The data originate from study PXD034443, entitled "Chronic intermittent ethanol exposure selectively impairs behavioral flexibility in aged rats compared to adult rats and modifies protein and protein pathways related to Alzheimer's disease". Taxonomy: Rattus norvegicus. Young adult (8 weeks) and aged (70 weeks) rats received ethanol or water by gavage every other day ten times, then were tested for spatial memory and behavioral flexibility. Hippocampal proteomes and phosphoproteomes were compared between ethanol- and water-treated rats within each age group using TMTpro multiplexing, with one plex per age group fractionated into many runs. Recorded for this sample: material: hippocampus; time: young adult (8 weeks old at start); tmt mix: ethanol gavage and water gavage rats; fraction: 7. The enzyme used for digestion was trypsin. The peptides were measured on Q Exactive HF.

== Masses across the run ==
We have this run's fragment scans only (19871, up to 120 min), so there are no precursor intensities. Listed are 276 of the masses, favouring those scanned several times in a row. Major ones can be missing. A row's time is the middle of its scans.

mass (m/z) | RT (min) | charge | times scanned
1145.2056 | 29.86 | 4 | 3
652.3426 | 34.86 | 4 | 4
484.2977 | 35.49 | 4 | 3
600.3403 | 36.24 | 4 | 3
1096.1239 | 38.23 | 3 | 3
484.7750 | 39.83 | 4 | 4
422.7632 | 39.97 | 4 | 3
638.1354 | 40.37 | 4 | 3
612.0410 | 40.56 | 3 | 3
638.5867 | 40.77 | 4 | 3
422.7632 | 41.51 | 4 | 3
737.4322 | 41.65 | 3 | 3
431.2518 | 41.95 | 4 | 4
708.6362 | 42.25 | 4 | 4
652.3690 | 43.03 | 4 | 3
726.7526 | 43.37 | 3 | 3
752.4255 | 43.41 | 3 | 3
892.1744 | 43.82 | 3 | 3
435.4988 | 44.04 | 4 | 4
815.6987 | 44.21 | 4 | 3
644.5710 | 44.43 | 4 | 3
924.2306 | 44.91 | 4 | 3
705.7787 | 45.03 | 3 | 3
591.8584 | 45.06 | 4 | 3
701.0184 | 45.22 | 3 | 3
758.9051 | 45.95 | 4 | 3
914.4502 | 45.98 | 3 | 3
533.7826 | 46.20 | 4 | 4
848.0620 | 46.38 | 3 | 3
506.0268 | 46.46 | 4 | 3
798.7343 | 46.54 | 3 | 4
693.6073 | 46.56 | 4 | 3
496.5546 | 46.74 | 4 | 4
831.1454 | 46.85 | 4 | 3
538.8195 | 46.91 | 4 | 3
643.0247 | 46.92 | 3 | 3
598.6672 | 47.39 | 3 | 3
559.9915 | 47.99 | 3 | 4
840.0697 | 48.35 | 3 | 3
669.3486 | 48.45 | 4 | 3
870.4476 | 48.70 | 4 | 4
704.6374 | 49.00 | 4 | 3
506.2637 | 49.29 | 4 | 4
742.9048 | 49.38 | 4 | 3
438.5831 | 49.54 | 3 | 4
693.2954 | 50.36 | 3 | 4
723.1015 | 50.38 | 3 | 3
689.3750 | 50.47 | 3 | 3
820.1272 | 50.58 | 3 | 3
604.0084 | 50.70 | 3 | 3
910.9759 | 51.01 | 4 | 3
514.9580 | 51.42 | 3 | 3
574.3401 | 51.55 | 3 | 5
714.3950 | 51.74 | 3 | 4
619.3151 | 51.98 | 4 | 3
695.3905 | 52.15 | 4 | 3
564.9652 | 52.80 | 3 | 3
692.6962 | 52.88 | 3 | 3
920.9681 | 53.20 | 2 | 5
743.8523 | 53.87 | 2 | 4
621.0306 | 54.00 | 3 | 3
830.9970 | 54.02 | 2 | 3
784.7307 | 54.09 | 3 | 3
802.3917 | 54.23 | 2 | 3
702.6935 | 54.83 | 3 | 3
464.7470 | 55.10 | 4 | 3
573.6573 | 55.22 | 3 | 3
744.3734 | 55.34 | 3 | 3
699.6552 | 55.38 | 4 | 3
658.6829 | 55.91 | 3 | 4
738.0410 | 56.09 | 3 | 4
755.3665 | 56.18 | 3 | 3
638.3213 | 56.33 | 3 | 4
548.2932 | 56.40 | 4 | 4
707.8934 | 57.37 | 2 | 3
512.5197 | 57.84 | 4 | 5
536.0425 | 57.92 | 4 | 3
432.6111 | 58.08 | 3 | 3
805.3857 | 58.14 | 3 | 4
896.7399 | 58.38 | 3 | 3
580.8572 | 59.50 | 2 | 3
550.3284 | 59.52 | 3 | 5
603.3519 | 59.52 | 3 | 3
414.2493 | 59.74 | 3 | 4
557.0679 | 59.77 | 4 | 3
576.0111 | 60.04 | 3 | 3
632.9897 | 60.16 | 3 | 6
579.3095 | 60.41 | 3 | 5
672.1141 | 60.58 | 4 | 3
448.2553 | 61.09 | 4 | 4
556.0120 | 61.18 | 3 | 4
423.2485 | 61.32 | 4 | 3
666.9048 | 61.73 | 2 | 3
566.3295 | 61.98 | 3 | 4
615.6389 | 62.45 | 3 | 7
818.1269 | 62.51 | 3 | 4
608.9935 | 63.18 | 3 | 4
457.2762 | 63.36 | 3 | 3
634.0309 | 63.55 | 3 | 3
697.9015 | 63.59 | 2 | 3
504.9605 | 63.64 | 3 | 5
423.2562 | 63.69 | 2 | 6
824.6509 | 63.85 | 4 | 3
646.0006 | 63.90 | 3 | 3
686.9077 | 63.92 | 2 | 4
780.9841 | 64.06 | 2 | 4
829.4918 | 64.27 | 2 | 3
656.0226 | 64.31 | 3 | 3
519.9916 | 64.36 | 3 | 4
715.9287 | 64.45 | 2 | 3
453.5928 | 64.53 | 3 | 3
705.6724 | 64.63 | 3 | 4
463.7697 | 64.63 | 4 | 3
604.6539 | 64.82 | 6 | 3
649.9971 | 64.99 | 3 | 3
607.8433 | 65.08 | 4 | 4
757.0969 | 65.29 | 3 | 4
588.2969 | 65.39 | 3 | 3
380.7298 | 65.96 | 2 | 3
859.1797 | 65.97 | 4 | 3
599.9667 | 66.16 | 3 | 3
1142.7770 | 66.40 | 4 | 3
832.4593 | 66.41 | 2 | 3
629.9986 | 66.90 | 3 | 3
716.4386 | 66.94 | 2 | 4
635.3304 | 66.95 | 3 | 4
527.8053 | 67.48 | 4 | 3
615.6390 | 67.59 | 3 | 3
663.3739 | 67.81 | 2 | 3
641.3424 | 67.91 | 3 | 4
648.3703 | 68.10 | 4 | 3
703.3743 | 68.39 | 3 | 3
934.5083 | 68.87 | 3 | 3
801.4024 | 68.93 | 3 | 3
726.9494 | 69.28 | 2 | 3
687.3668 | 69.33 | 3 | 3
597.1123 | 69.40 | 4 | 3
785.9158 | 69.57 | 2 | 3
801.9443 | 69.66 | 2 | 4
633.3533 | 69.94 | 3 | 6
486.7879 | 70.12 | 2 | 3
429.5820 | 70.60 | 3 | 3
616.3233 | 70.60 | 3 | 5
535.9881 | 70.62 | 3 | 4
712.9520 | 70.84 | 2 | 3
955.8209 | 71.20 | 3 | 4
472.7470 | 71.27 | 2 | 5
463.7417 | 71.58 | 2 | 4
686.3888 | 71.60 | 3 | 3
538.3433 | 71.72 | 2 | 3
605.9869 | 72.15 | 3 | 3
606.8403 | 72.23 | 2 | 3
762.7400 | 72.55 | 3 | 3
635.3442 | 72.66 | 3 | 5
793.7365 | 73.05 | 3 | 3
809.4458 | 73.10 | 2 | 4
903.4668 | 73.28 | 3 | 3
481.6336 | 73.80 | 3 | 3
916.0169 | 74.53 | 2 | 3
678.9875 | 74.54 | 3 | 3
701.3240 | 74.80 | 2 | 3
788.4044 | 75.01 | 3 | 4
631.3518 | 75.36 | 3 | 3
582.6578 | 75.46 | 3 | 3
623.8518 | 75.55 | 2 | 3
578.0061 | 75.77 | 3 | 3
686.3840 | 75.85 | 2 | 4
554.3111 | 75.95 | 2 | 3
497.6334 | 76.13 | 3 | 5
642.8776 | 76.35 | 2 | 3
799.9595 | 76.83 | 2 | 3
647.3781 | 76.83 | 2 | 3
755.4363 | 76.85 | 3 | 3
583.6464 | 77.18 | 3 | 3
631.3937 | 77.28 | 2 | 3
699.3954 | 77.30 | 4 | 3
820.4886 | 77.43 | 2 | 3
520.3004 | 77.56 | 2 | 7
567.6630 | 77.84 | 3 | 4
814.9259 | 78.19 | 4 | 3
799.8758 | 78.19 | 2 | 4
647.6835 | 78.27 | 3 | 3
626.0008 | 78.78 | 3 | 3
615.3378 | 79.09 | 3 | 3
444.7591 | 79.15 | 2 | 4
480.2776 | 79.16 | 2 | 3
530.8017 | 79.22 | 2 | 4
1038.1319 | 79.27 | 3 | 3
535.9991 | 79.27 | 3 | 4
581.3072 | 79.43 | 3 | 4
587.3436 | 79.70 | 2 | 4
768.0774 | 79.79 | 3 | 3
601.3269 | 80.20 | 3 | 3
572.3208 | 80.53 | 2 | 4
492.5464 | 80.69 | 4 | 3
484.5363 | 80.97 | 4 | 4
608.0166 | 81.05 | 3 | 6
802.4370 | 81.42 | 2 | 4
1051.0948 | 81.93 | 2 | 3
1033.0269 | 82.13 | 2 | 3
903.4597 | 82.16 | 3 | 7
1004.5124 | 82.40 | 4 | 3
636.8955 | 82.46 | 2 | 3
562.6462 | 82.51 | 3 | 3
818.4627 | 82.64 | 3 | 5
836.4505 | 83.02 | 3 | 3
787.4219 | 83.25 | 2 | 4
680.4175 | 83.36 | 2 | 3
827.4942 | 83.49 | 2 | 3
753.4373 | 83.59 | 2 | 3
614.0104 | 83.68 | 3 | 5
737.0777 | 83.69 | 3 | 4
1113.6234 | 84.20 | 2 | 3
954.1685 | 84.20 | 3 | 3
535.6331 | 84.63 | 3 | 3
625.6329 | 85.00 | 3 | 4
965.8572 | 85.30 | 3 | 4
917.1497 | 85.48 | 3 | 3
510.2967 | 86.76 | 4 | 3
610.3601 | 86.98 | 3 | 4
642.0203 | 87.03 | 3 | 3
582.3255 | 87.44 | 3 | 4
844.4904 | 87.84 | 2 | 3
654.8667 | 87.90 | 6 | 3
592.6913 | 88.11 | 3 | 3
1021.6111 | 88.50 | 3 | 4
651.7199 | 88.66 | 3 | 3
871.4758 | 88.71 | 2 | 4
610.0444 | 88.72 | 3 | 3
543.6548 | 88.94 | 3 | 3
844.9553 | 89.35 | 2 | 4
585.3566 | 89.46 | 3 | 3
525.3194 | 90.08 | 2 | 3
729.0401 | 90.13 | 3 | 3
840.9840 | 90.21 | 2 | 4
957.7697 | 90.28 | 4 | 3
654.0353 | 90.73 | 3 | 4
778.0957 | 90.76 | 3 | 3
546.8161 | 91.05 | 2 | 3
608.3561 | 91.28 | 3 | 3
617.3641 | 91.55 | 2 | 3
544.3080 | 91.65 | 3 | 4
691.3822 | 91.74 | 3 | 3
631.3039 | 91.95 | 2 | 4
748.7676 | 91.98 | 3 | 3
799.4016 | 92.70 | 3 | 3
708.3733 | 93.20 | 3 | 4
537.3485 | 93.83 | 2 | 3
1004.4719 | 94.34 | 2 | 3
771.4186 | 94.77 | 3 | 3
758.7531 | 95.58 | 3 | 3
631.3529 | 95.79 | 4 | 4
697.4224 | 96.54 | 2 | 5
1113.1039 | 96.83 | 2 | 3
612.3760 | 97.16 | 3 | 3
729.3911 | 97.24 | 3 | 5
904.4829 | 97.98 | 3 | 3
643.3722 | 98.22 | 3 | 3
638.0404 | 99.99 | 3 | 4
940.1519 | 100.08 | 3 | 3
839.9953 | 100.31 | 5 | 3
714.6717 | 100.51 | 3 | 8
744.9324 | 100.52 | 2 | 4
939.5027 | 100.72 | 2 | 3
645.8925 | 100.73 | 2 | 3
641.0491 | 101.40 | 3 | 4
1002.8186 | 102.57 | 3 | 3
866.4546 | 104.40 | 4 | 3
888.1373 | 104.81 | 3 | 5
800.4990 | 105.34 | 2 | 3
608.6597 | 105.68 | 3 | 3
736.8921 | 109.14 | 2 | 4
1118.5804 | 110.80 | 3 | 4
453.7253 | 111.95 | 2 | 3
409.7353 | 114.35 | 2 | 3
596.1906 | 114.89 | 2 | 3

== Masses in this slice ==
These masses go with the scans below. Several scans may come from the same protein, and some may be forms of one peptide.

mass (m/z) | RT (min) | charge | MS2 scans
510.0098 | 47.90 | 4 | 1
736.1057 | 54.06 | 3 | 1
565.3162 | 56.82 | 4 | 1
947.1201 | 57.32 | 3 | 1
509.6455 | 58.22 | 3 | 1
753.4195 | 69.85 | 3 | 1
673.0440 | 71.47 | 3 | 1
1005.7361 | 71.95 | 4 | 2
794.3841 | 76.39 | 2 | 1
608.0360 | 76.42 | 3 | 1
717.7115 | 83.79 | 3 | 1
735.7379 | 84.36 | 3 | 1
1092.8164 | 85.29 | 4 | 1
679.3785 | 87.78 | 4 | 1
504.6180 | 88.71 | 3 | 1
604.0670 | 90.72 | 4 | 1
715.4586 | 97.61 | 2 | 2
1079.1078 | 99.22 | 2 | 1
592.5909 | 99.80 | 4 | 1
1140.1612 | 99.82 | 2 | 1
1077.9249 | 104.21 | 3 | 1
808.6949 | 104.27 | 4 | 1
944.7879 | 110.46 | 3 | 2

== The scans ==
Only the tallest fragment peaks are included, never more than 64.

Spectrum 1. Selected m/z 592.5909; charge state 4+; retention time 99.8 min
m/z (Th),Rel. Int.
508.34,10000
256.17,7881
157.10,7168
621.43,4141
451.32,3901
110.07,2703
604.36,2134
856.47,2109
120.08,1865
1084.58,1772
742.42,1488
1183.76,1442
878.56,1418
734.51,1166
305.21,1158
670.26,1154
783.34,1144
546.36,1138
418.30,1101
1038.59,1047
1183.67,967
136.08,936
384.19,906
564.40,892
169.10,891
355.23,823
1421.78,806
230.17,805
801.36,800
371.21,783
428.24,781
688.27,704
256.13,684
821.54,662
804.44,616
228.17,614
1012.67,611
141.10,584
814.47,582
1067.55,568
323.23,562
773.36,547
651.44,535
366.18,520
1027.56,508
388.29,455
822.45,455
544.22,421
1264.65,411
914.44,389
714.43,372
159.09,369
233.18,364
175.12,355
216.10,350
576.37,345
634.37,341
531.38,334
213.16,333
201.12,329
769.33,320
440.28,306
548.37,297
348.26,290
Proposed peptide: [+304.2071]-IQPGNPSFTDLELSLK[+304.2071], 90%
Source protein: AP complex subunit beta (Ap1b1, A0A0G2K2V2)
Fragment annotation: [(451.32, "y1"), (120.08, "immonium F"), (305.21, "tag ion"), (546.36, "b2"), (418.30, "b1"), (564.40, "y2"), (814.47, "b5"), (651.44, "y3")]

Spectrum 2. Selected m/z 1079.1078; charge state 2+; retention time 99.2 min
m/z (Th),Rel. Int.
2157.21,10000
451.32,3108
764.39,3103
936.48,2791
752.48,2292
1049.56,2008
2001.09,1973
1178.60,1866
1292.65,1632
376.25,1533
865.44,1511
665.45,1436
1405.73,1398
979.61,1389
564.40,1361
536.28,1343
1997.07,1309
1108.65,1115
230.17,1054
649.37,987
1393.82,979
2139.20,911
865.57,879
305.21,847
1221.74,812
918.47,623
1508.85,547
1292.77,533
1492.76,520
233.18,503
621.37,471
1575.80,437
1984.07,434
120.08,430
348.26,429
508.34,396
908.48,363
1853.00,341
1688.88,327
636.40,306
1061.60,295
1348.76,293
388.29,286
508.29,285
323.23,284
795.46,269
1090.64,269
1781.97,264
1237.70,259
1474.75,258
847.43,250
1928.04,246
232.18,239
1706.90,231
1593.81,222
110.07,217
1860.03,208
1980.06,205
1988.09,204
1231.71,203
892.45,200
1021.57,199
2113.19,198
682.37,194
Proposed peptide: [+304.2071]-AC[+57.0215]IDTALENLSTLK[+304.2071], 99%
Source protein: Fatty acid synthase (Fasn, P12785)
Fragment annotation: [(2157.21, "prec"), (451.32, "y1"), (764.39, "b4"), (936.48, "b6"), (752.48, "y4"), (1049.56, "b7"), (1178.60, "b8"), (1292.65, "b9"), (376.25, "b1"), (865.44, "b5"), (665.45, "y3"), (1405.73, "b10"), (979.61, "y6"), (564.40, "y2"), (536.28, "b2"), (1108.65, "y7"), (649.37, "b3"), (1393.82, "y10"), (865.57, "y5"), (305.21, "tag ion"), (1221.74, "y8"), (918.47, "b6-18"), (1508.85, "y11"), (1292.77, "y9"), (1492.76, "b11"), (621.37, "a3"), (1575.80, "b12-18"), (348.26, "a1"), (908.48, "a6"), (1688.88, "b13-18"), (508.29, "a2"), (1090.64, "y7-18"), (1781.97, "y13"), (1474.75, "b11-18"), (847.43, "b5-18"), (1706.90, "b13"), (1593.81, "b12"), (1021.57, "a7")]

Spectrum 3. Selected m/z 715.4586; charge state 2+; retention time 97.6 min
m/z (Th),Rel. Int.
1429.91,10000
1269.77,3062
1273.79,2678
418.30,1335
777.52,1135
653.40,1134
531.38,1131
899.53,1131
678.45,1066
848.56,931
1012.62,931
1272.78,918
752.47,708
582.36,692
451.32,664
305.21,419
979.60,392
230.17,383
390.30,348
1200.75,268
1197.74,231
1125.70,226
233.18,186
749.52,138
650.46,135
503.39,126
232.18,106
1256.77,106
Proposed peptide: [+304.2071]-LIFVAMK[+304.2071], 99%
Source protein: Trimeric intracellular cation channel type A (Tmem38a, A6ZIQ8)
Fragment annotation: [(1429.91, "prec"), (418.30, "b1"), (777.52, "b4"), (653.40, "y3"), (531.38, "b2"), (899.53, "y5"), (678.45, "b3"), (848.56, "b5"), (1012.62, "y6"), (752.47, "y4"), (582.36, "y2"), (451.32, "y1"), (305.21, "tag ion"), (979.60, "b6"), (390.30, "a1"), (749.52, "a4"), (650.46, "a3"), (503.39, "a2")]

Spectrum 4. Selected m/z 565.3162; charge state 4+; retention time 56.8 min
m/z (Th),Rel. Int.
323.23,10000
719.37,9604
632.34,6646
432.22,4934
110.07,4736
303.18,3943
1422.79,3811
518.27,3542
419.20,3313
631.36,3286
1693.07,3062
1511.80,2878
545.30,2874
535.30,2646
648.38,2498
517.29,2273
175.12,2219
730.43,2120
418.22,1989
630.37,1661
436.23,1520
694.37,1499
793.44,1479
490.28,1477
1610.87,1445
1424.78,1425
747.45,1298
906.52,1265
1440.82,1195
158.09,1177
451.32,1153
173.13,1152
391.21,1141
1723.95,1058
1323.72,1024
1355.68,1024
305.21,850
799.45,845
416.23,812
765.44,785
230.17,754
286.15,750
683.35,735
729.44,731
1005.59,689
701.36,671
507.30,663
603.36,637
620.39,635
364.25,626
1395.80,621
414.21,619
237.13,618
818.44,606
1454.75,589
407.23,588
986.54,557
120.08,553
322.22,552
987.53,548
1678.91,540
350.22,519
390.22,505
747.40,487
Proposed peptide: [+304.2071]-QGIHVLVSTSNVSSLEGAR, 90%
Source protein: Fatty acid synthase (Fasn, P12785)
Fragment annotation: [(719.37, "y7"), (632.34, "y6"), (432.22, "y4"), (110.07, "immonium H"), (303.18, "y3"), (1422.79, "b11-18"), (545.30, "y5"), (175.12, "y1"), (1440.82, "b11"), (158.09, "y1-17"), (305.21, "tag ion"), (286.15, "y3-17"), (701.36, "y7-18"), (414.21, "y4-18"), (818.44, "y8"), (350.22, "IHV internal")]

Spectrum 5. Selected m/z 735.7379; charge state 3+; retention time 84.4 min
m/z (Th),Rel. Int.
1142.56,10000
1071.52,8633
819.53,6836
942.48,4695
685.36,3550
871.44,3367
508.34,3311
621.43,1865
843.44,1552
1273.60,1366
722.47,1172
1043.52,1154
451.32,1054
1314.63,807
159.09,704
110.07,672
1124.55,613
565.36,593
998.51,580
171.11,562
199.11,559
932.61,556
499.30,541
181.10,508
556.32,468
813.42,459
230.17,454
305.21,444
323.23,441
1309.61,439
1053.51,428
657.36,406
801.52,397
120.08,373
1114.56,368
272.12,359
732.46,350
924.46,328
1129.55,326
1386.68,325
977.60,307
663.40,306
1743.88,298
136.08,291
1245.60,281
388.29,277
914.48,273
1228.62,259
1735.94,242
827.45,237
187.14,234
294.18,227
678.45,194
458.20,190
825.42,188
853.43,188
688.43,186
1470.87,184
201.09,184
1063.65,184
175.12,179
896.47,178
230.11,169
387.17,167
Proposed peptide: [+304.2071]-GHGEWAEAMLPTLGK[+304.2071], 99%
Source protein: E3 ubiquitin-protein ligase MIB1 (Mib1, D3ZUV2)
Fragment annotation: [(1142.56, "b8"), (1071.52, "b7"), (819.53, "y5"), (942.48, "b6"), (685.36, "b4"), (871.44, "b5"), (508.34, "y2"), (621.43, "y3"), (843.44, "a5"), (1273.60, "b9"), (722.47, "y4"), (1043.52, "a7"), (451.32, "y1"), (159.09, "immonium W"), (110.07, "immonium H"), (1124.55, "b8-18"), (171.11, "LG internal"), (199.11, "PT internal"), (932.61, "y6"), (499.30, "b2"), (181.10, "PT-18 internal"), (556.32, "b3"), (305.21, "tag ion"), (1053.51, "b7-18"), (657.36, "a4"), (801.52, "y5-18"), (1114.56, "a8"), (272.12, "AEA internal"), (924.46, "b6-18"), (1386.68, "b10"), (1245.60, "a9"), (914.48, "a6"), (458.20, "WAEA internal"), (853.43, "b5-18"), (201.09, "AE internal"), (1063.65, "y7"), (387.17, "EWA internal")]

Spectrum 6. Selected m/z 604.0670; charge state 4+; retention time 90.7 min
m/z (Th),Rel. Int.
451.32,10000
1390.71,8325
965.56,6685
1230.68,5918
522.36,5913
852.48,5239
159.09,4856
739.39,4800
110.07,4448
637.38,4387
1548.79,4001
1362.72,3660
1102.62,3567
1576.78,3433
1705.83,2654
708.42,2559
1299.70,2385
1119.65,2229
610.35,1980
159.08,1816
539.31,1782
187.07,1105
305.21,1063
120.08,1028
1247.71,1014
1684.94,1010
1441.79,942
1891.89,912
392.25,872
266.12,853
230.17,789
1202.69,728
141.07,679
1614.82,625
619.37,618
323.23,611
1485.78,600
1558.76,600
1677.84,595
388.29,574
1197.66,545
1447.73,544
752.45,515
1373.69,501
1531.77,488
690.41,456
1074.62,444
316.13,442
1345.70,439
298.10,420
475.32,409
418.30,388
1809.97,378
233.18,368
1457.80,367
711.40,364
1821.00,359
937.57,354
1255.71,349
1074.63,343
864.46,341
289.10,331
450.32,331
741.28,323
Proposed peptide: [+304.2071]-SFAELLHQC[+57.0215]WEADAK[+304.2071], 99%
Source protein: Mitogen-activated protein kinase kinase kinase 20 (Map3k20, D4AE17)
Fragment annotation: [(451.32, "y1"), (1390.71, "b9"), (965.56, "b6"), (1230.68, "b8"), (522.36, "y2"), (852.48, "b5"), (159.09, "immonium W"), (739.39, "b4"), (110.07, "immonium H"), (637.38, "y3"), (1548.79, "a10"), (1362.72, "a9"), (1102.62, "b7"), (1576.78, "b10"), (1705.83, "b11"), (708.42, "y4"), (610.35, "b3"), (159.08, "AD-28 internal"), (539.31, "b2"), (187.07, "AD internal"), (305.21, "tag ion"), (120.08, "immonium F"), (1891.89, "b13"), (392.25, "b1"), (266.12, "HQ internal"), (1202.69, "a8"), (619.37, "y3-18"), (1677.84, "a11"), (1373.69, "b9-17"), (690.41, "y4-18"), (1074.62, "a7"), (316.13, "WE internal"), (711.40, "a4"), (937.57, "a6"), (289.10, "QC[+57.0215] internal")]

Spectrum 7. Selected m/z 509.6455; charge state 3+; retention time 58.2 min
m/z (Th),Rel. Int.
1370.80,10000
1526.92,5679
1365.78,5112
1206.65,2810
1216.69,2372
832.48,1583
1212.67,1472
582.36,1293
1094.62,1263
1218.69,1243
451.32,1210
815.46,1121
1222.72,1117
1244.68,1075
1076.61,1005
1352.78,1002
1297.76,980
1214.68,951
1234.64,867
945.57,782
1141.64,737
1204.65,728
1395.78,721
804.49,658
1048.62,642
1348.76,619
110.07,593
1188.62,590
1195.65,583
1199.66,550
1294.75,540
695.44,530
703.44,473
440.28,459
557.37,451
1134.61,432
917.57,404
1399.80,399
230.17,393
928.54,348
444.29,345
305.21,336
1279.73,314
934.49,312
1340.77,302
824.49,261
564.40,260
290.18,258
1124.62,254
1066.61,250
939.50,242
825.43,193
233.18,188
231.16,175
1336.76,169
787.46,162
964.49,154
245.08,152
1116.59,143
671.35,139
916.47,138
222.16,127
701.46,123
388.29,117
Proposed peptide: [+304.2071]-RLEEIMK[+304.2071], 60%; else [+304.2071]-RLEELMK[+304.2071], 35%
I/L variants: identical fragment masses.
Source protein: MAP7 domain-containing protein 1 (Map7d1, A0A8I5ZM56) (or a close relative)
Fragment annotation under the best match: [(1526.92, "prec"), (832.48, "b4"), (582.36, "y2"), (451.32, "y1"), (815.46, "b4-17"), (1076.61, "b6"), (945.57, "b5"), (804.49, "a4"), (1048.62, "a6"), (695.44, "y3"), (703.44, "b3"), (557.37, "b2-17"), (917.57, "a5"), (928.54, "b5-17"), (305.21, "tag ion"), (824.49, "y4"), (1066.61, "y6"), (231.16, "b1^2")]

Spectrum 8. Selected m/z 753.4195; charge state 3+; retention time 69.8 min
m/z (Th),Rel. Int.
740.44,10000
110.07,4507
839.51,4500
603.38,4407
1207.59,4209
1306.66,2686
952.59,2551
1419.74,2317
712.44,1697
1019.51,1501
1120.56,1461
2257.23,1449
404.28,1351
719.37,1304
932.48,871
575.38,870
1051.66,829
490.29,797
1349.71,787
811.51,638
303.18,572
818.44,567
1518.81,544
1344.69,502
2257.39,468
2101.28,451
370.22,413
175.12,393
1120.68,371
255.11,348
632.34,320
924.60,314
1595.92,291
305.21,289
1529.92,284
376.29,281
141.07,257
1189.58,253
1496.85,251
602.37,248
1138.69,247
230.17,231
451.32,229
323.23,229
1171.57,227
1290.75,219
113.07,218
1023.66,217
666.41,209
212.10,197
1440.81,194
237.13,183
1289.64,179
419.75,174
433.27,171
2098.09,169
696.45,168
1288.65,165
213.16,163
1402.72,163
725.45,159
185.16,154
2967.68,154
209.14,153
Same neutral mass as scan 4, in a different charge state, but 13 min later. The peaks in common include scan 4's b11, y1, y3, y6, y7 and y8.
Proposed peptide: [+304.2071]-QGIHVLVSTSNVSSLEGAR, 99%
Source protein: Fatty acid synthase (Fasn, P12785)
Fragment annotation: [(740.44, "b4"), (110.07, "immonium H"), (839.51, "b5"), (603.38, "b3"), (1207.59, "y12"), (1306.66, "y13"), (952.59, "b6"), (1419.74, "y14"), (712.44, "a4"), (1019.51, "y10"), (1120.56, "y11"), (719.37, "y7"), (932.48, "y9"), (575.38, "a3"), (1051.66, "b7"), (490.29, "b2"), (811.51, "a5"), (303.18, "y3"), (818.44, "y8"), (1518.81, "y15"), (175.12, "y1"), (1120.68, "b8-18"), (632.34, "y6"), (924.60, "a6"), (305.21, "tag ion"), (1189.58, "y12-18"), (1138.69, "b8"), (1023.66, "a7"), (1440.81, "b11"), (237.13, "HV internal"), (1289.64, "y13-17"), (433.27, "b1"), (1288.65, "y13-18"), (213.16, "VL internal"), (1402.72, "y14-17"), (185.16, "VL-28 internal"), (209.14, "HV-28 internal")]

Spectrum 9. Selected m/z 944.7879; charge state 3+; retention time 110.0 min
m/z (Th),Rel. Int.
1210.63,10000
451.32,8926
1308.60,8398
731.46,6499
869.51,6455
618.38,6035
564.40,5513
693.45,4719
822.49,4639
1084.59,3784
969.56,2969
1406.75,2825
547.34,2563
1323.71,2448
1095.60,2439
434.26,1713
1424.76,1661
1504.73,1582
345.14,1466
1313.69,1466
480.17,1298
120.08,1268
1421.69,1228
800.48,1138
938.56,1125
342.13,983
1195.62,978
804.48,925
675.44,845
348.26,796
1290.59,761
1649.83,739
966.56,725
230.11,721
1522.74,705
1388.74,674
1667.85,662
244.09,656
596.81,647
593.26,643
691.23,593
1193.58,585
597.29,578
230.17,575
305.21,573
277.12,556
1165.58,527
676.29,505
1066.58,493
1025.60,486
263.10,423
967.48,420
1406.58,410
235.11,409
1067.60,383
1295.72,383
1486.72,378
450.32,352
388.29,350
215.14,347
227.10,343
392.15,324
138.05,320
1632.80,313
Proposed peptide: none found

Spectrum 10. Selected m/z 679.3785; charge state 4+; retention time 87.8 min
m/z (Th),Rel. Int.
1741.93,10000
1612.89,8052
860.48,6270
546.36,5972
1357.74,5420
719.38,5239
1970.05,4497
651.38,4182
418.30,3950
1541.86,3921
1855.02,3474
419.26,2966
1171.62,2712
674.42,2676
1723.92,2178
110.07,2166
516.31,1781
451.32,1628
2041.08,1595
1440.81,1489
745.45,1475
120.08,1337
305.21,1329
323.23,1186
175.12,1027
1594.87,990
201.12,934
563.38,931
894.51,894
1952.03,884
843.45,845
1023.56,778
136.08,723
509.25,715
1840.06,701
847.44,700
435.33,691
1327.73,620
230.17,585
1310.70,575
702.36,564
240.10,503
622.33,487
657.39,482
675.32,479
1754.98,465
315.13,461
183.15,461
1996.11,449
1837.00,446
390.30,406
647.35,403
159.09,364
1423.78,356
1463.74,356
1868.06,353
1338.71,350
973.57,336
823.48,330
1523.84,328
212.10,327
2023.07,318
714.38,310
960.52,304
Proposed peptide: [+304.2071]-LQQADIEATLRPNLQPLGNYR, 99%
Source protein: PNMA family member 8B (Pnma8b, D3ZQN3)
Fragment annotation: [(1741.93, "y15"), (1612.89, "y14"), (860.48, "b5"), (546.36, "b2"), (1357.74, "prec^2"), (719.38, "y6"), (1970.05, "y17"), (418.30, "b1"), (1541.86, "y13"), (1855.02, "y16"), (1171.62, "y10"), (674.42, "b3"), (1723.92, "y15-18"), (2041.08, "y18"), (1440.81, "y12"), (745.45, "b4"), (305.21, "tag ion"), (175.12, "y1"), (1594.87, "y14-18"), (1952.03, "y17-18"), (843.45, "b5-17"), (136.08, "immonium Y"), (509.25, "y4"), (1840.06, "a14"), (847.44, "y7"), (1327.73, "y11"), (1310.70, "y11-17"), (702.36, "y6-17"), (622.33, "y5"), (657.39, "b3-17"), (1754.98, "b13"), (315.13, "QAD internal"), (1996.11, "b15"), (1837.00, "y16-18"), (390.30, "a1"), (1423.78, "y12-17"), (1868.06, "b14"), (973.57, "b6"), (1523.84, "y13-18"), (212.10, "PN internal"), (2023.07, "y18-18"), (960.52, "y8")]

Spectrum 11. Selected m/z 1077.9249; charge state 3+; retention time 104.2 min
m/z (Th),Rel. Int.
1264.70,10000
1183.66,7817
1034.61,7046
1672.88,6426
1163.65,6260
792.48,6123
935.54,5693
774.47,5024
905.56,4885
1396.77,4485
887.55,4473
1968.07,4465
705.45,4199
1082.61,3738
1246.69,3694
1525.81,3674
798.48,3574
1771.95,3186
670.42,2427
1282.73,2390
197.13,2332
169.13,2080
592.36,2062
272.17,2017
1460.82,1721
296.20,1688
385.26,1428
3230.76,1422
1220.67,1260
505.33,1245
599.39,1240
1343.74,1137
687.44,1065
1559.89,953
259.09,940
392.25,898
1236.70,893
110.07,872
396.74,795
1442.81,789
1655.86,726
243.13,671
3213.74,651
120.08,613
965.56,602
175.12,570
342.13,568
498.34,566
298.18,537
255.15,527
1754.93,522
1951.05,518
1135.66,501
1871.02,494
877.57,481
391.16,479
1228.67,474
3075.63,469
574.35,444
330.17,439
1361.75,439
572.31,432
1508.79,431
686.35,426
Proposed peptide: [+304.2071]-SLSLSLEETPVVFENVTFHQATILPR, 99%
Source protein: Fatty acid synthase (Fasn, P12785)
Fragment annotation: [(1264.70, "b9"), (1183.66, "y10"), (1034.61, "b7"), (1672.88, "y14"), (1163.65, "b8"), (792.48, "b5"), (935.54, "y8"), (774.47, "b5-18"), (905.56, "b6"), (1396.77, "y12"), (887.55, "b6-18"), (1968.07, "y17"), (705.45, "b4"), (1082.61, "y9"), (1246.69, "b9-18"), (1525.81, "y13"), (798.48, "y7"), (1771.95, "y15"), (670.42, "y6"), (1282.73, "y11"), (197.13, "PV internal"), (169.13, "PV-28 internal"), (592.36, "b3"), (272.17, "y2"), (1460.82, "b11"), (296.20, "PVV internal"), (385.26, "y3"), (505.33, "b2"), (599.39, "y5"), (1343.74, "b10-18"), (687.44, "b4-18"), (1559.89, "b12"), (259.09, "EE internal"), (392.25, "b1"), (1236.70, "a9"), (110.07, "immonium H"), (1442.81, "b11-18"), (1655.86, "y14-17"), (243.13, "LE internal"), (120.08, "immonium F"), (175.12, "y1"), (498.34, "y4"), (298.18, "TPV internal"), (255.15, "y2-17"), (1754.93, "y15-17"), (1951.05, "y17-17"), (1135.66, "a8"), (1871.02, "y16"), (877.57, "a6"), (391.16, "FEN internal"), (574.35, "b3-18"), (330.17, "SLE internal"), (1361.75, "b10"), (572.31, "PVVFE internal"), (1508.79, "y13-17"), (686.35, "PVVFEN internal")]

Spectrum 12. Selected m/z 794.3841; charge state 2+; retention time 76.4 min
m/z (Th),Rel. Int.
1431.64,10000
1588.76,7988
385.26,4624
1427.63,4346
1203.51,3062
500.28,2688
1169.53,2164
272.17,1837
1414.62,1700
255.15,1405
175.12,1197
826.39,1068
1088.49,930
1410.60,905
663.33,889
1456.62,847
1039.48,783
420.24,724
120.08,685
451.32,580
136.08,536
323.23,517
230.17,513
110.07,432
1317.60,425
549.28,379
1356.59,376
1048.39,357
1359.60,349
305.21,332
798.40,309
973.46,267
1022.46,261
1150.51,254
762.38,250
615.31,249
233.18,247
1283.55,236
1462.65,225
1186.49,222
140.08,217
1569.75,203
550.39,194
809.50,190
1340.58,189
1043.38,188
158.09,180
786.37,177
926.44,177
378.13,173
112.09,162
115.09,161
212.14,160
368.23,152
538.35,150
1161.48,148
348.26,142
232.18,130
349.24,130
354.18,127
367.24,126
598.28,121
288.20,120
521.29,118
Proposed peptide: [+304.2071]-N[+0.9840]ENYFDDIPR, 99%
Source protein: Ankyrin repeat and sterile alpha motif domain-containing protein 1B (Anks1b, P0C6S7)
Fragment annotation: [(385.26, "y3"), (1203.51, "b7"), (500.28, "y4"), (272.17, "y2"), (255.15, "y2-17"), (175.12, "y1"), (826.39, "b4"), (1088.49, "b6"), (663.33, "b3"), (1039.48, "y8"), (420.24, "b1"), (120.08, "immonium F"), (136.08, "immonium Y"), (549.28, "b2"), (305.21, "tag ion"), (798.40, "a4"), (973.46, "b5"), (1022.46, "y8-17"), (1150.51, "y9-18"), (762.38, "y6"), (615.31, "y5"), (1186.49, "b7-17"), (158.09, "y1-17"), (378.13, "FDD internal"), (112.09, "immonium R-17"), (368.23, "y3-17"), (367.24, "y3-18"), (598.28, "y5-17"), (521.29, "a2")]

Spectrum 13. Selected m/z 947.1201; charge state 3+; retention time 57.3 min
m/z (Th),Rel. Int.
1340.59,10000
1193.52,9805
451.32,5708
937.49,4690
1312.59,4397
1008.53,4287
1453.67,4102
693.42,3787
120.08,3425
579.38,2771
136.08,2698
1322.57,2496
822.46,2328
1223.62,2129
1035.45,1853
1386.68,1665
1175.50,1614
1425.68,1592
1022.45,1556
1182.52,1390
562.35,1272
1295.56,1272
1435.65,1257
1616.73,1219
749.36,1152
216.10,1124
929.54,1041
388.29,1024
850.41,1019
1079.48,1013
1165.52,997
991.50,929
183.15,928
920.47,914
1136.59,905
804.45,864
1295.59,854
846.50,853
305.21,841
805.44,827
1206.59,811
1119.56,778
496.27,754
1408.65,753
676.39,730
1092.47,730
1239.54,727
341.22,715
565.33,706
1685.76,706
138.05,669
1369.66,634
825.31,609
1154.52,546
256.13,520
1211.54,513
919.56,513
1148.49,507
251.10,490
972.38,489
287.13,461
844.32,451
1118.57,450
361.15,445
Proposed peptide: TGPIQDHTGDGNFIYSQADENQK[+304.2071], 99%
Source protein: Neuropilin-1 (Nrp1, Q9QWJ9)
Fragment annotation: [(1340.59, "b13"), (1193.52, "b12"), (451.32, "y1"), (937.49, "y5"), (1312.59, "a13"), (1008.53, "y6"), (1453.67, "b14"), (693.42, "y3"), (120.08, "immonium F"), (579.38, "y2"), (136.08, "immonium Y"), (1322.57, "b13-18"), (822.46, "y4"), (1223.62, "y8"), (1386.68, "y9"), (1175.50, "b12-18"), (1425.68, "a14"), (1022.45, "b10"), (562.35, "y2-17"), (1435.65, "b14-18"), (1616.73, "b15"), (749.36, "b7"), (216.10, "SQ internal"), (850.41, "b8"), (1079.48, "b11"), (1165.52, "a12"), (991.50, "y6-17"), (920.47, "y5-17"), (1136.59, "y7"), (804.45, "y4-18"), (305.21, "tag ion"), (805.44, "y4-17"), (1206.59, "y8-17"), (1119.56, "y7-17"), (676.39, "y3-17"), (1685.76, "b16-18"), (1369.66, "y22^2"), (256.13, "b3"), (251.10, "YS internal"), (287.13, "SQA internal"), (1118.57, "y7-18")]

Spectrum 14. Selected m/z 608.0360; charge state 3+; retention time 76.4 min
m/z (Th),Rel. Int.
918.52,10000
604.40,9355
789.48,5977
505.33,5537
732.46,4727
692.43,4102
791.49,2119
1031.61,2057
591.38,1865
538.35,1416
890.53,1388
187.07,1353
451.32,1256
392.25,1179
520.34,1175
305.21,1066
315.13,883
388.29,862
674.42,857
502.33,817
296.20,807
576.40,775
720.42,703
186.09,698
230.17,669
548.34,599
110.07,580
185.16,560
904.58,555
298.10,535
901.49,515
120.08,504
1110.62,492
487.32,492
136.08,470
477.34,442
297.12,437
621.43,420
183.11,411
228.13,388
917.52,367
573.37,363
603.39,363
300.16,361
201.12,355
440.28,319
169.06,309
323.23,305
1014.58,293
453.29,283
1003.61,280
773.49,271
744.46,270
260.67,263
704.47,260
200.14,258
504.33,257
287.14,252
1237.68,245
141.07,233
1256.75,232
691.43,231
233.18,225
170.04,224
Proposed peptide: [+304.2071]-SLVQGELVTAS[-18.0106]K[+304.2071], 85%
Source protein: Alpha-adducin (Add1, Q63028)
Fragment annotation: [(918.52, "b6"), (604.40, "b3"), (789.48, "b5"), (505.33, "b2"), (732.46, "b4"), (692.43, "y4"), (791.49, "y5"), (1031.61, "b7"), (591.38, "y3"), (890.53, "a6"), (187.07, "GE internal"), (451.32, "y1"), (392.25, "b1"), (520.34, "y2"), (305.21, "tag ion"), (315.13, "QGE internal"), (674.42, "y4-18"), (502.33, "y2-18"), (296.20, "y3^2"), (576.40, "a3"), (186.09, "QG internal"), (904.58, "y6"), (901.49, "b6-17"), (487.32, "b2-18"), (477.34, "a2"), (297.12, "QGE-18 internal"), (183.11, "VT-18 internal"), (228.13, "VQ internal"), (573.37, "y3-18"), (300.16, "GEL internal"), (201.12, "VT internal"), (169.06, "GE-18 internal"), (1014.58, "b7-17"), (1003.61, "a7"), (773.49, "y5-18"), (260.67, "y2^2"), (704.47, "a4"), (200.14, "VQ-28 internal"), (141.07, "AS[-18.0106] internal")]

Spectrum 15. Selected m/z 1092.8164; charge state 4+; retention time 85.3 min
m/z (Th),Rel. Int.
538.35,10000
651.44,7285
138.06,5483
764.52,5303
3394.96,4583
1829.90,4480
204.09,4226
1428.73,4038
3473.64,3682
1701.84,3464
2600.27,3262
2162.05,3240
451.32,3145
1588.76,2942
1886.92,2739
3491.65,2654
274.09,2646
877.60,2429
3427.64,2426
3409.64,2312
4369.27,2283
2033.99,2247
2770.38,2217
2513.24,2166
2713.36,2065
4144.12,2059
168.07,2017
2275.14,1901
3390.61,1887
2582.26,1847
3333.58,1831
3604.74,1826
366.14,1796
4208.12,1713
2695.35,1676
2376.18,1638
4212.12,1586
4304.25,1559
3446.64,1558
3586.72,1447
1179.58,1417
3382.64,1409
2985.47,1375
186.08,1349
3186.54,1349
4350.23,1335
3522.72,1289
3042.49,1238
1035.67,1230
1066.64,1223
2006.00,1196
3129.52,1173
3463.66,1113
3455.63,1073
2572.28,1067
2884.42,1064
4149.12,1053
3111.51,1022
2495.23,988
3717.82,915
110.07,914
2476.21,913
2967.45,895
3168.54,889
Proposed peptide: [+304.2071]-K[+304.2071]EAESC[+57.0215]DC[+57.0215]LQGFQLTHSLGGGTGSGM[+15.9949]GTLLISK[+304.2071], 99%
Source protein: Tubulin beta-5 chain (Tubb5, P69897) (or a close relative)
Fragment annotation: [(538.35, "y2"), (651.44, "y3"), (764.52, "y4"), (1829.90, "b10"), (1428.73, "b7"), (3473.64, "b28-18"), (1701.84, "b9"), (2600.27, "b17"), (2162.05, "b13"), (451.32, "y1"), (1588.76, "b8"), (1886.92, "b11"), (3491.65, "b28"), (877.60, "y5"), (3427.64, "b28-64"), (2033.99, "b12"), (2770.38, "b19"), (2513.24, "b16"), (2713.36, "b18"), (2275.14, "b14"), (3390.61, "b27"), (2582.26, "b17-18"), (3333.58, "b26"), (3604.74, "b29"), (2695.35, "b18-18"), (2376.18, "b15"), (3586.72, "b29-18"), (1179.58, "b15-18^2"), (2985.47, "b22"), (3186.54, "b25"), (3042.49, "b23"), (1035.67, "y7"), (1066.64, "b4"), (2006.00, "a12"), (3129.52, "b24"), (3463.66, "a28"), (2572.28, "a17"), (2884.42, "b21"), (3111.51, "b24-18"), (2495.23, "b16-18"), (3717.82, "b30"), (110.07, "immonium H"), (2967.45, "b22-18"), (3168.54, "b25-18")]

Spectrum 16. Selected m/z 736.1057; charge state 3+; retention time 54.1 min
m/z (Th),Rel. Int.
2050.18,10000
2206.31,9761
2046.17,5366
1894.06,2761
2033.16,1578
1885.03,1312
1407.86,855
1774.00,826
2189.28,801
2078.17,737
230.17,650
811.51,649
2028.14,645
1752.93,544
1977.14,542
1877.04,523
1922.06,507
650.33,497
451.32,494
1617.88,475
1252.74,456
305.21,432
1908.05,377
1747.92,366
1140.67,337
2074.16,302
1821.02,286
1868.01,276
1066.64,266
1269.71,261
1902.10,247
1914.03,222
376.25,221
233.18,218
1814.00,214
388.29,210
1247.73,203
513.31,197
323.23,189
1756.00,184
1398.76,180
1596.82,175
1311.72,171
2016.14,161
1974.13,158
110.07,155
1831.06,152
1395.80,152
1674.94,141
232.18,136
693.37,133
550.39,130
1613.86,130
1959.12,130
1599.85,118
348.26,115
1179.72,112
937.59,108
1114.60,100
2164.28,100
Proposed peptide: [+304.2071]-AK[+304.2071]EELSEGFRK[+304.2071], 90%
Source protein: Trimeric intracellular cation channel type A (Tmem38a, A6ZIQ8)
Fragment annotation: [(2206.31, "prec"), (811.51, "y4"), (451.32, "y1"), (305.21, "tag ion"), (1140.67, "y7"), (1066.64, "b4"), (1269.71, "y8"), (376.25, "b1"), (1756.00, "b10"), (1398.76, "y9"), (1831.06, "y10"), (1395.80, "b7"), (348.26, "a1"), (1179.72, "b5"), (937.59, "b3")]

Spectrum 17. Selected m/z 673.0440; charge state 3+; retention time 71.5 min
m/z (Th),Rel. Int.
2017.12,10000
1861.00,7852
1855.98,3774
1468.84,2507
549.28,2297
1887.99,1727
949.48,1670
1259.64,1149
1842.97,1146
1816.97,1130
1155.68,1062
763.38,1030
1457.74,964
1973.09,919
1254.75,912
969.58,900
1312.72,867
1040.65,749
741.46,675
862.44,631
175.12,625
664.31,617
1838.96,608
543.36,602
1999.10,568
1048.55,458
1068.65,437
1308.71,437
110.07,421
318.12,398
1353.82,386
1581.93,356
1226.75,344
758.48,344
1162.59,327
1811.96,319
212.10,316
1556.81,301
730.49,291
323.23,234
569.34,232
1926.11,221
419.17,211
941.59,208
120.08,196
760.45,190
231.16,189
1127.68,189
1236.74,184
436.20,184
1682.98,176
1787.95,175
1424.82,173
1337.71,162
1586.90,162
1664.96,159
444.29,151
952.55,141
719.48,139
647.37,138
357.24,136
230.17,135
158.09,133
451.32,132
Proposed peptide: unassigned

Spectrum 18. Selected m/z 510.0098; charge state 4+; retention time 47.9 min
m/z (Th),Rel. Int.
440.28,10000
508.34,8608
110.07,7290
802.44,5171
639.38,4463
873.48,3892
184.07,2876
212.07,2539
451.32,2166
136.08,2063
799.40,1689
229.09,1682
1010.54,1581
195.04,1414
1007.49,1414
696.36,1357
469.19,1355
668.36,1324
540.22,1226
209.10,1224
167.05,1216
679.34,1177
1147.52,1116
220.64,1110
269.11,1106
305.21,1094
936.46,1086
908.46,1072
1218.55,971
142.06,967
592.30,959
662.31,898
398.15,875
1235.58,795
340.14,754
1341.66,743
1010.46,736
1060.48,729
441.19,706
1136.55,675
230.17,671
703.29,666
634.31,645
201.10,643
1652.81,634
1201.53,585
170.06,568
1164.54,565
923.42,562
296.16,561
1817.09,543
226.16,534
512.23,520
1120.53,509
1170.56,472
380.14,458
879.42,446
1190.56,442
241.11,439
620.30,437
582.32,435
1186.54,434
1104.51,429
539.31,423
Proposed peptide: [+304.2071]-NNYAEMHAYMGK[+304.2071], 99%
Source protein: Glutamate receptor ionotropic, NMDA 2B (Grin2b, Q00960)
Fragment annotation: [(508.34, "y2"), (110.07, "immonium H"), (802.44, "y4"), (639.38, "y3"), (873.48, "y5"), (451.32, "y1"), (136.08, "immonium Y"), (1010.54, "y6"), (696.36, "b3"), (469.19, "AEMH internal"), (209.10, "HA internal"), (679.34, "b3-17"), (1147.52, "b7-17"), (269.11, "MH internal"), (305.21, "tag ion"), (1218.55, "b8-17"), (398.15, "EMH internal"), (1235.58, "b8"), (340.14, "MHA internal"), (1341.66, "y9"), (1010.46, "b6-17"), (1136.55, "a7"), (1164.54, "b7"), (226.16, "y1^2"), (380.14, "EMH-18 internal"), (879.42, "b5-17"), (241.11, "MH-28 internal")]

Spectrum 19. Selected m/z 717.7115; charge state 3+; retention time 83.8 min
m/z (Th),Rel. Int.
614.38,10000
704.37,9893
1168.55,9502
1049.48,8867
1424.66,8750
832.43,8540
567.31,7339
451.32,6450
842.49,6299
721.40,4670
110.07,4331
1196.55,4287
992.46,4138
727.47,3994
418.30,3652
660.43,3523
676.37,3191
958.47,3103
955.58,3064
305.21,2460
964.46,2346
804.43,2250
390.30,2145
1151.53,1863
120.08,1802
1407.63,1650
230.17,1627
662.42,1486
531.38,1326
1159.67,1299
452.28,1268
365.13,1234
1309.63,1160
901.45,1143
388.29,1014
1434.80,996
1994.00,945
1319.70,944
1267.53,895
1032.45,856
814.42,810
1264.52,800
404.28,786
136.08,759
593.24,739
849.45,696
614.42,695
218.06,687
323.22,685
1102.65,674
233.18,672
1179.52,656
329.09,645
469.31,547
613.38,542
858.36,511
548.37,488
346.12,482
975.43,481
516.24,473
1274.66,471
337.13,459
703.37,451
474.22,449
Proposed peptide: [+304.2071]-FDHQC[+57.0215]GFLDIYK[+304.2071], 99%
Source protein: Guanylate cyclase soluble subunit alpha-2 (Gucy1a2, Q9WVI4)
Fragment annotation: [(614.38, "y2"), (704.37, "b3"), (1168.55, "a7"), (1049.48, "b6"), (1424.66, "b9"), (832.43, "b4"), (567.31, "b2"), (451.32, "y1"), (842.49, "y4"), (110.07, "immonium H"), (1196.55, "b7"), (992.46, "b5"), (727.47, "y3"), (676.37, "a3"), (955.58, "y5"), (305.21, "tag ion"), (964.46, "a5"), (804.43, "a4"), (120.08, "immonium F"), (1407.63, "b9-17"), (1159.67, "y7"), (452.28, "b1"), (365.13, "C[+57.0215]GF internal"), (1309.63, "b8"), (1319.70, "y8"), (1032.45, "b6-17"), (814.42, "b4-18"), (136.08, "immonium Y"), (218.06, "C[+57.0215]G internal"), (1102.65, "y6"), (1179.52, "b7-17"), (346.12, "QC[+57.0215]G internal"), (975.43, "b5-17"), (516.24, "b6-18^2")]

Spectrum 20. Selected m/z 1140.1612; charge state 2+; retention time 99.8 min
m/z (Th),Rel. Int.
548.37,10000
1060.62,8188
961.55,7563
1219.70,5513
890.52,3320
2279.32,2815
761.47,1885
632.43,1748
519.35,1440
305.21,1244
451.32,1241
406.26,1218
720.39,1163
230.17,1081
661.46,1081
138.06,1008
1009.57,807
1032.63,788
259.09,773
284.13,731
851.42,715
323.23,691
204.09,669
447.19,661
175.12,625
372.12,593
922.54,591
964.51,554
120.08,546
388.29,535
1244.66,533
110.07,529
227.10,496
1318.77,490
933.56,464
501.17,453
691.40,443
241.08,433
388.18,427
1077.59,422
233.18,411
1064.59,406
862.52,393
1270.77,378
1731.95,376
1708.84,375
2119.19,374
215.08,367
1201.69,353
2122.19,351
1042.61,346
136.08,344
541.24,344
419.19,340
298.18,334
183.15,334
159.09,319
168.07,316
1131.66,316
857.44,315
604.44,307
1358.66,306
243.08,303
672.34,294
Proposed peptide: [+304.2071]-TLLEEAVPLSC[+57.0215]TLPK[+304.2071], 99%
Source protein: Similar to CLIP-170-related protein (Predicted) (Clip3, A6J9W1)
Fragment annotation: [(548.37, "y2"), (1060.62, "b7"), (961.55, "b6"), (1219.70, "y8"), (890.52, "b5"), (2279.32, "prec"), (761.47, "b4"), (632.43, "b3"), (519.35, "b2"), (305.21, "tag ion"), (451.32, "y1"), (406.26, "b1"), (661.46, "y3"), (1009.57, "y6"), (1032.63, "a7"), (259.09, "EE internal"), (922.54, "y5"), (1318.77, "y9"), (933.56, "a6"), (241.08, "EE-18 internal"), (862.52, "a5"), (1270.77, "b9"), (1731.95, "b13"), (1201.69, "y8-18"), (1042.61, "b7-18"), (298.18, "PLS internal"), (1131.66, "prec-17^2"), (604.44, "a3"), (672.34, "PLSC[+57.0215]TL internal")]

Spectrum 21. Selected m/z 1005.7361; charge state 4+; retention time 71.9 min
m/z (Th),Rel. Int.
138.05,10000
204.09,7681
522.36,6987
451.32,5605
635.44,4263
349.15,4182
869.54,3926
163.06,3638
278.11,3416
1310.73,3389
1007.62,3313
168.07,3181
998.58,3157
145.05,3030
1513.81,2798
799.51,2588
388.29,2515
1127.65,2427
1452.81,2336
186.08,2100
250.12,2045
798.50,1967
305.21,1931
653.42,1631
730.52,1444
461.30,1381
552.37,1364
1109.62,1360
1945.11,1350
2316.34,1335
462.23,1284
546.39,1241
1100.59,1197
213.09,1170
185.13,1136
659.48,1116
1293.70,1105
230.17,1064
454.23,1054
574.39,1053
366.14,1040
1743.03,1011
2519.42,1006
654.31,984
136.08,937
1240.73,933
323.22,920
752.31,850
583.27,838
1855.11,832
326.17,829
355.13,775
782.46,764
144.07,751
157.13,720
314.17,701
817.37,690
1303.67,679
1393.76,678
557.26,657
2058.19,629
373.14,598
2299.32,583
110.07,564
Proposed peptide: unidentified

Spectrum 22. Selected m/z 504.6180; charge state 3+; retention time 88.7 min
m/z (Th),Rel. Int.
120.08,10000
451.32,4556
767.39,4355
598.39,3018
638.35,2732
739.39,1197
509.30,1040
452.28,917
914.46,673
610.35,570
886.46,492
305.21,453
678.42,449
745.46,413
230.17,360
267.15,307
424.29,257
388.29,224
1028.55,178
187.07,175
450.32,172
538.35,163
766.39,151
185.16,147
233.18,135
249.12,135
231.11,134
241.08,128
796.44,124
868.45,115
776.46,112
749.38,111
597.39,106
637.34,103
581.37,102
Proposed peptide: [+304.2071]-FGEEFFK[+304.2071], 99%
Source protein: Guanylate cyclase soluble subunit alpha-2 (Gucy1a2, Q9WVI4)
Fragment annotation: [(120.08, "immonium F"), (451.32, "y1"), (767.39, "b4"), (598.39, "y2"), (638.35, "b3"), (739.39, "a4"), (509.30, "b2"), (452.28, "b1"), (914.46, "b5"), (610.35, "a3"), (886.46, "a5"), (305.21, "tag ion"), (745.46, "y3"), (424.29, "a1"), (187.07, "GE internal"), (749.38, "b4-18"), (581.37, "y2-17")]

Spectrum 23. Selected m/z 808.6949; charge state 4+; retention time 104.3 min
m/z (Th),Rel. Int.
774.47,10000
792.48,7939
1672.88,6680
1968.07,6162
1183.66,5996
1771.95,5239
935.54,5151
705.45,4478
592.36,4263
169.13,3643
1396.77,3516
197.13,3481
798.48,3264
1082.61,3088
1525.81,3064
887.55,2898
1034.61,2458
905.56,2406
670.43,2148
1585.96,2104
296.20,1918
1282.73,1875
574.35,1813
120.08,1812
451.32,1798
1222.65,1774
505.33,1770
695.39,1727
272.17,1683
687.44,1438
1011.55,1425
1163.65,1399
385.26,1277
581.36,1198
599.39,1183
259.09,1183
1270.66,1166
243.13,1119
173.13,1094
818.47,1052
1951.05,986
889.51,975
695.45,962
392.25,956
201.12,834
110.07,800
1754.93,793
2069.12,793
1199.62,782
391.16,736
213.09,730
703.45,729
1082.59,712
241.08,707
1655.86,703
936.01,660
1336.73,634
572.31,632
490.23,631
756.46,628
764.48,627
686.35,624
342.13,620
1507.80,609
Same neutral mass as scan 11, at another charge and at about the same time. Recurring here: that scan's y9, y10, y11, y12, y13, y14, y15 and y17.
Proposed peptide: [+304.2071]-SLSLSLEETPVVFENVTFHQATILPR, 99%
Source protein: Fatty acid synthase (Fasn, P12785)
Fragment annotation: [(774.47, "b5-18"), (792.48, "b5"), (1672.88, "y14"), (1968.07, "y17"), (1183.66, "y10"), (1771.95, "y15"), (935.54, "y8"), (705.45, "b4"), (592.36, "b3"), (169.13, "PV-28 internal"), (1396.77, "y12"), (197.13, "PV internal"), (798.48, "y7"), (1082.61, "y9"), (1525.81, "y13"), (887.55, "b6-18"), (1034.61, "b7"), (905.56, "b6"), (670.43, "y6"), (296.20, "PVV internal"), (1282.73, "y11"), (574.35, "b3-18"), (120.08, "immonium F"), (505.33, "b2"), (272.17, "y2"), (687.44, "b4-18"), (1163.65, "b8"), (385.26, "y3"), (599.39, "y5"), (259.09, "EE internal"), (243.13, "LE internal"), (173.13, "LS-28 internal"), (1951.05, "y17-17"), (392.25, "b1"), (201.12, "LS internal"), (110.07, "immonium H"), (1754.93, "y15-17"), (2069.12, "y18"), (391.16, "FEN internal"), (241.08, "EE-18 internal"), (1655.86, "y14-17"), (936.01, "y16^2"), (572.31, "PVVFE internal"), (490.23, "VFEN internal"), (764.48, "a5"), (686.35, "PVVFEN internal"), (1507.80, "y13-18")]

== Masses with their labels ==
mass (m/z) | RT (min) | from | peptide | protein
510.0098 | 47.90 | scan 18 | [+304.2071]-NNYAEMHAYMGK[+304.2071] | Grin2b
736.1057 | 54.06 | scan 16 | [+304.2071]-AK[+304.2071]EELSEGFRK[+304.2071] | Tmem38a
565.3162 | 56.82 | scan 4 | [+304.2071]-QGIHVLVSTSNVSSLEGAR | Fasn
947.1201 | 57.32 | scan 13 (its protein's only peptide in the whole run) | TGPIQDHTGDGNFIYSQADENQK[+304.2071] | Nrp1 (rests on one peptide)
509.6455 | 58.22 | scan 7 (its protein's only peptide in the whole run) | [+304.2071]-RLEEIMK[+304.2071] (I or L uncertain) | Map7d1 (or a close relative) (rests on one peptide)
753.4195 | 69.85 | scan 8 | [+304.2071]-QGIHVLVSTSNVSSLEGAR | Fasn
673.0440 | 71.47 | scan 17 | unknown | -
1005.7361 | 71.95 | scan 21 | unknown | -
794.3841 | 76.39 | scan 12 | [+304.2071]-N[+0.9840]ENYFDDIPR | Anks1b
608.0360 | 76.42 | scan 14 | [+304.2071]-SLVQGELVTAS[-18.0106]K[+304.2071] | Add1
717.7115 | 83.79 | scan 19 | [+304.2071]-FDHQC[+57.0215]GFLDIYK[+304.2071] | Gucy1a2
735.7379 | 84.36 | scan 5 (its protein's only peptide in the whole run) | [+304.2071]-GHGEWAEAMLPTLGK[+304.2071] | Mib1 (rests on one peptide)
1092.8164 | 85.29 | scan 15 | [+304.2071]-K[+304.2071]EAESC[+57.0215]DC[+57.0215]LQGFQLTHSLGGGTGSGM[+15.9949]GTLLISK[+304.2071] | Tubb5 (or a close relative)
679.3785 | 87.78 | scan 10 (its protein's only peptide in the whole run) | [+304.2071]-LQQADIEATLRPNLQPLGNYR | Pnma8b (rests on one peptide)
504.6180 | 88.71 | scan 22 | [+304.2071]-FGEEFFK[+304.2071] | Gucy1a2
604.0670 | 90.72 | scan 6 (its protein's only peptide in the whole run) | [+304.2071]-SFAELLHQC[+57.0215]WEADAK[+304.2071] | Map3k20 (rests on one peptide)
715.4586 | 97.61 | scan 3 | [+304.2071]-LIFVAMK[+304.2071] | Tmem38a
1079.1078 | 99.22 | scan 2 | [+304.2071]-AC[+57.0215]IDTALENLSTLK[+304.2071] | Fasn
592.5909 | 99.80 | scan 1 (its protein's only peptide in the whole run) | [+304.2071]-IQPGNPSFTDLELSLK[+304.2071] | Ap1b1 (rests on one peptide)
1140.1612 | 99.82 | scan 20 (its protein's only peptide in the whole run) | [+304.2071]-TLLEEAVPLSC[+57.0215]TLPK[+304.2071] | Clip3 (rests on one peptide)
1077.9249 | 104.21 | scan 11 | [+304.2071]-SLSLSLEETPVVFENVTFHQATILPR | Fasn
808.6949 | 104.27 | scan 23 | [+304.2071]-SLSLSLEETPVVFENVTFHQATILPR | Fasn
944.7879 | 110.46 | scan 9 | unknown | -

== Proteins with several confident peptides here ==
- Scans 2, 4, 8, 11 and 23: 3 peptides of Fatty acid synthase (Fasn, P12785). These scans cover residues 902-927, 1221-1234 and 1929-1947 of its 2505 residues.
- Scans 3 and 16: 2 peptides of Trimeric intracellular cation channel type A (Tmem38a, A6ZIQ8). These scans cover residues 116-122 and 280-290 of its 297 residues.
- Scans 19 and 22: 2 peptides of Guanylate cyclase soluble subunit alpha-2 (Gucy1a2, Q9WVI4). These scans cover residues 171-177 and 551-562 of its 730 residues.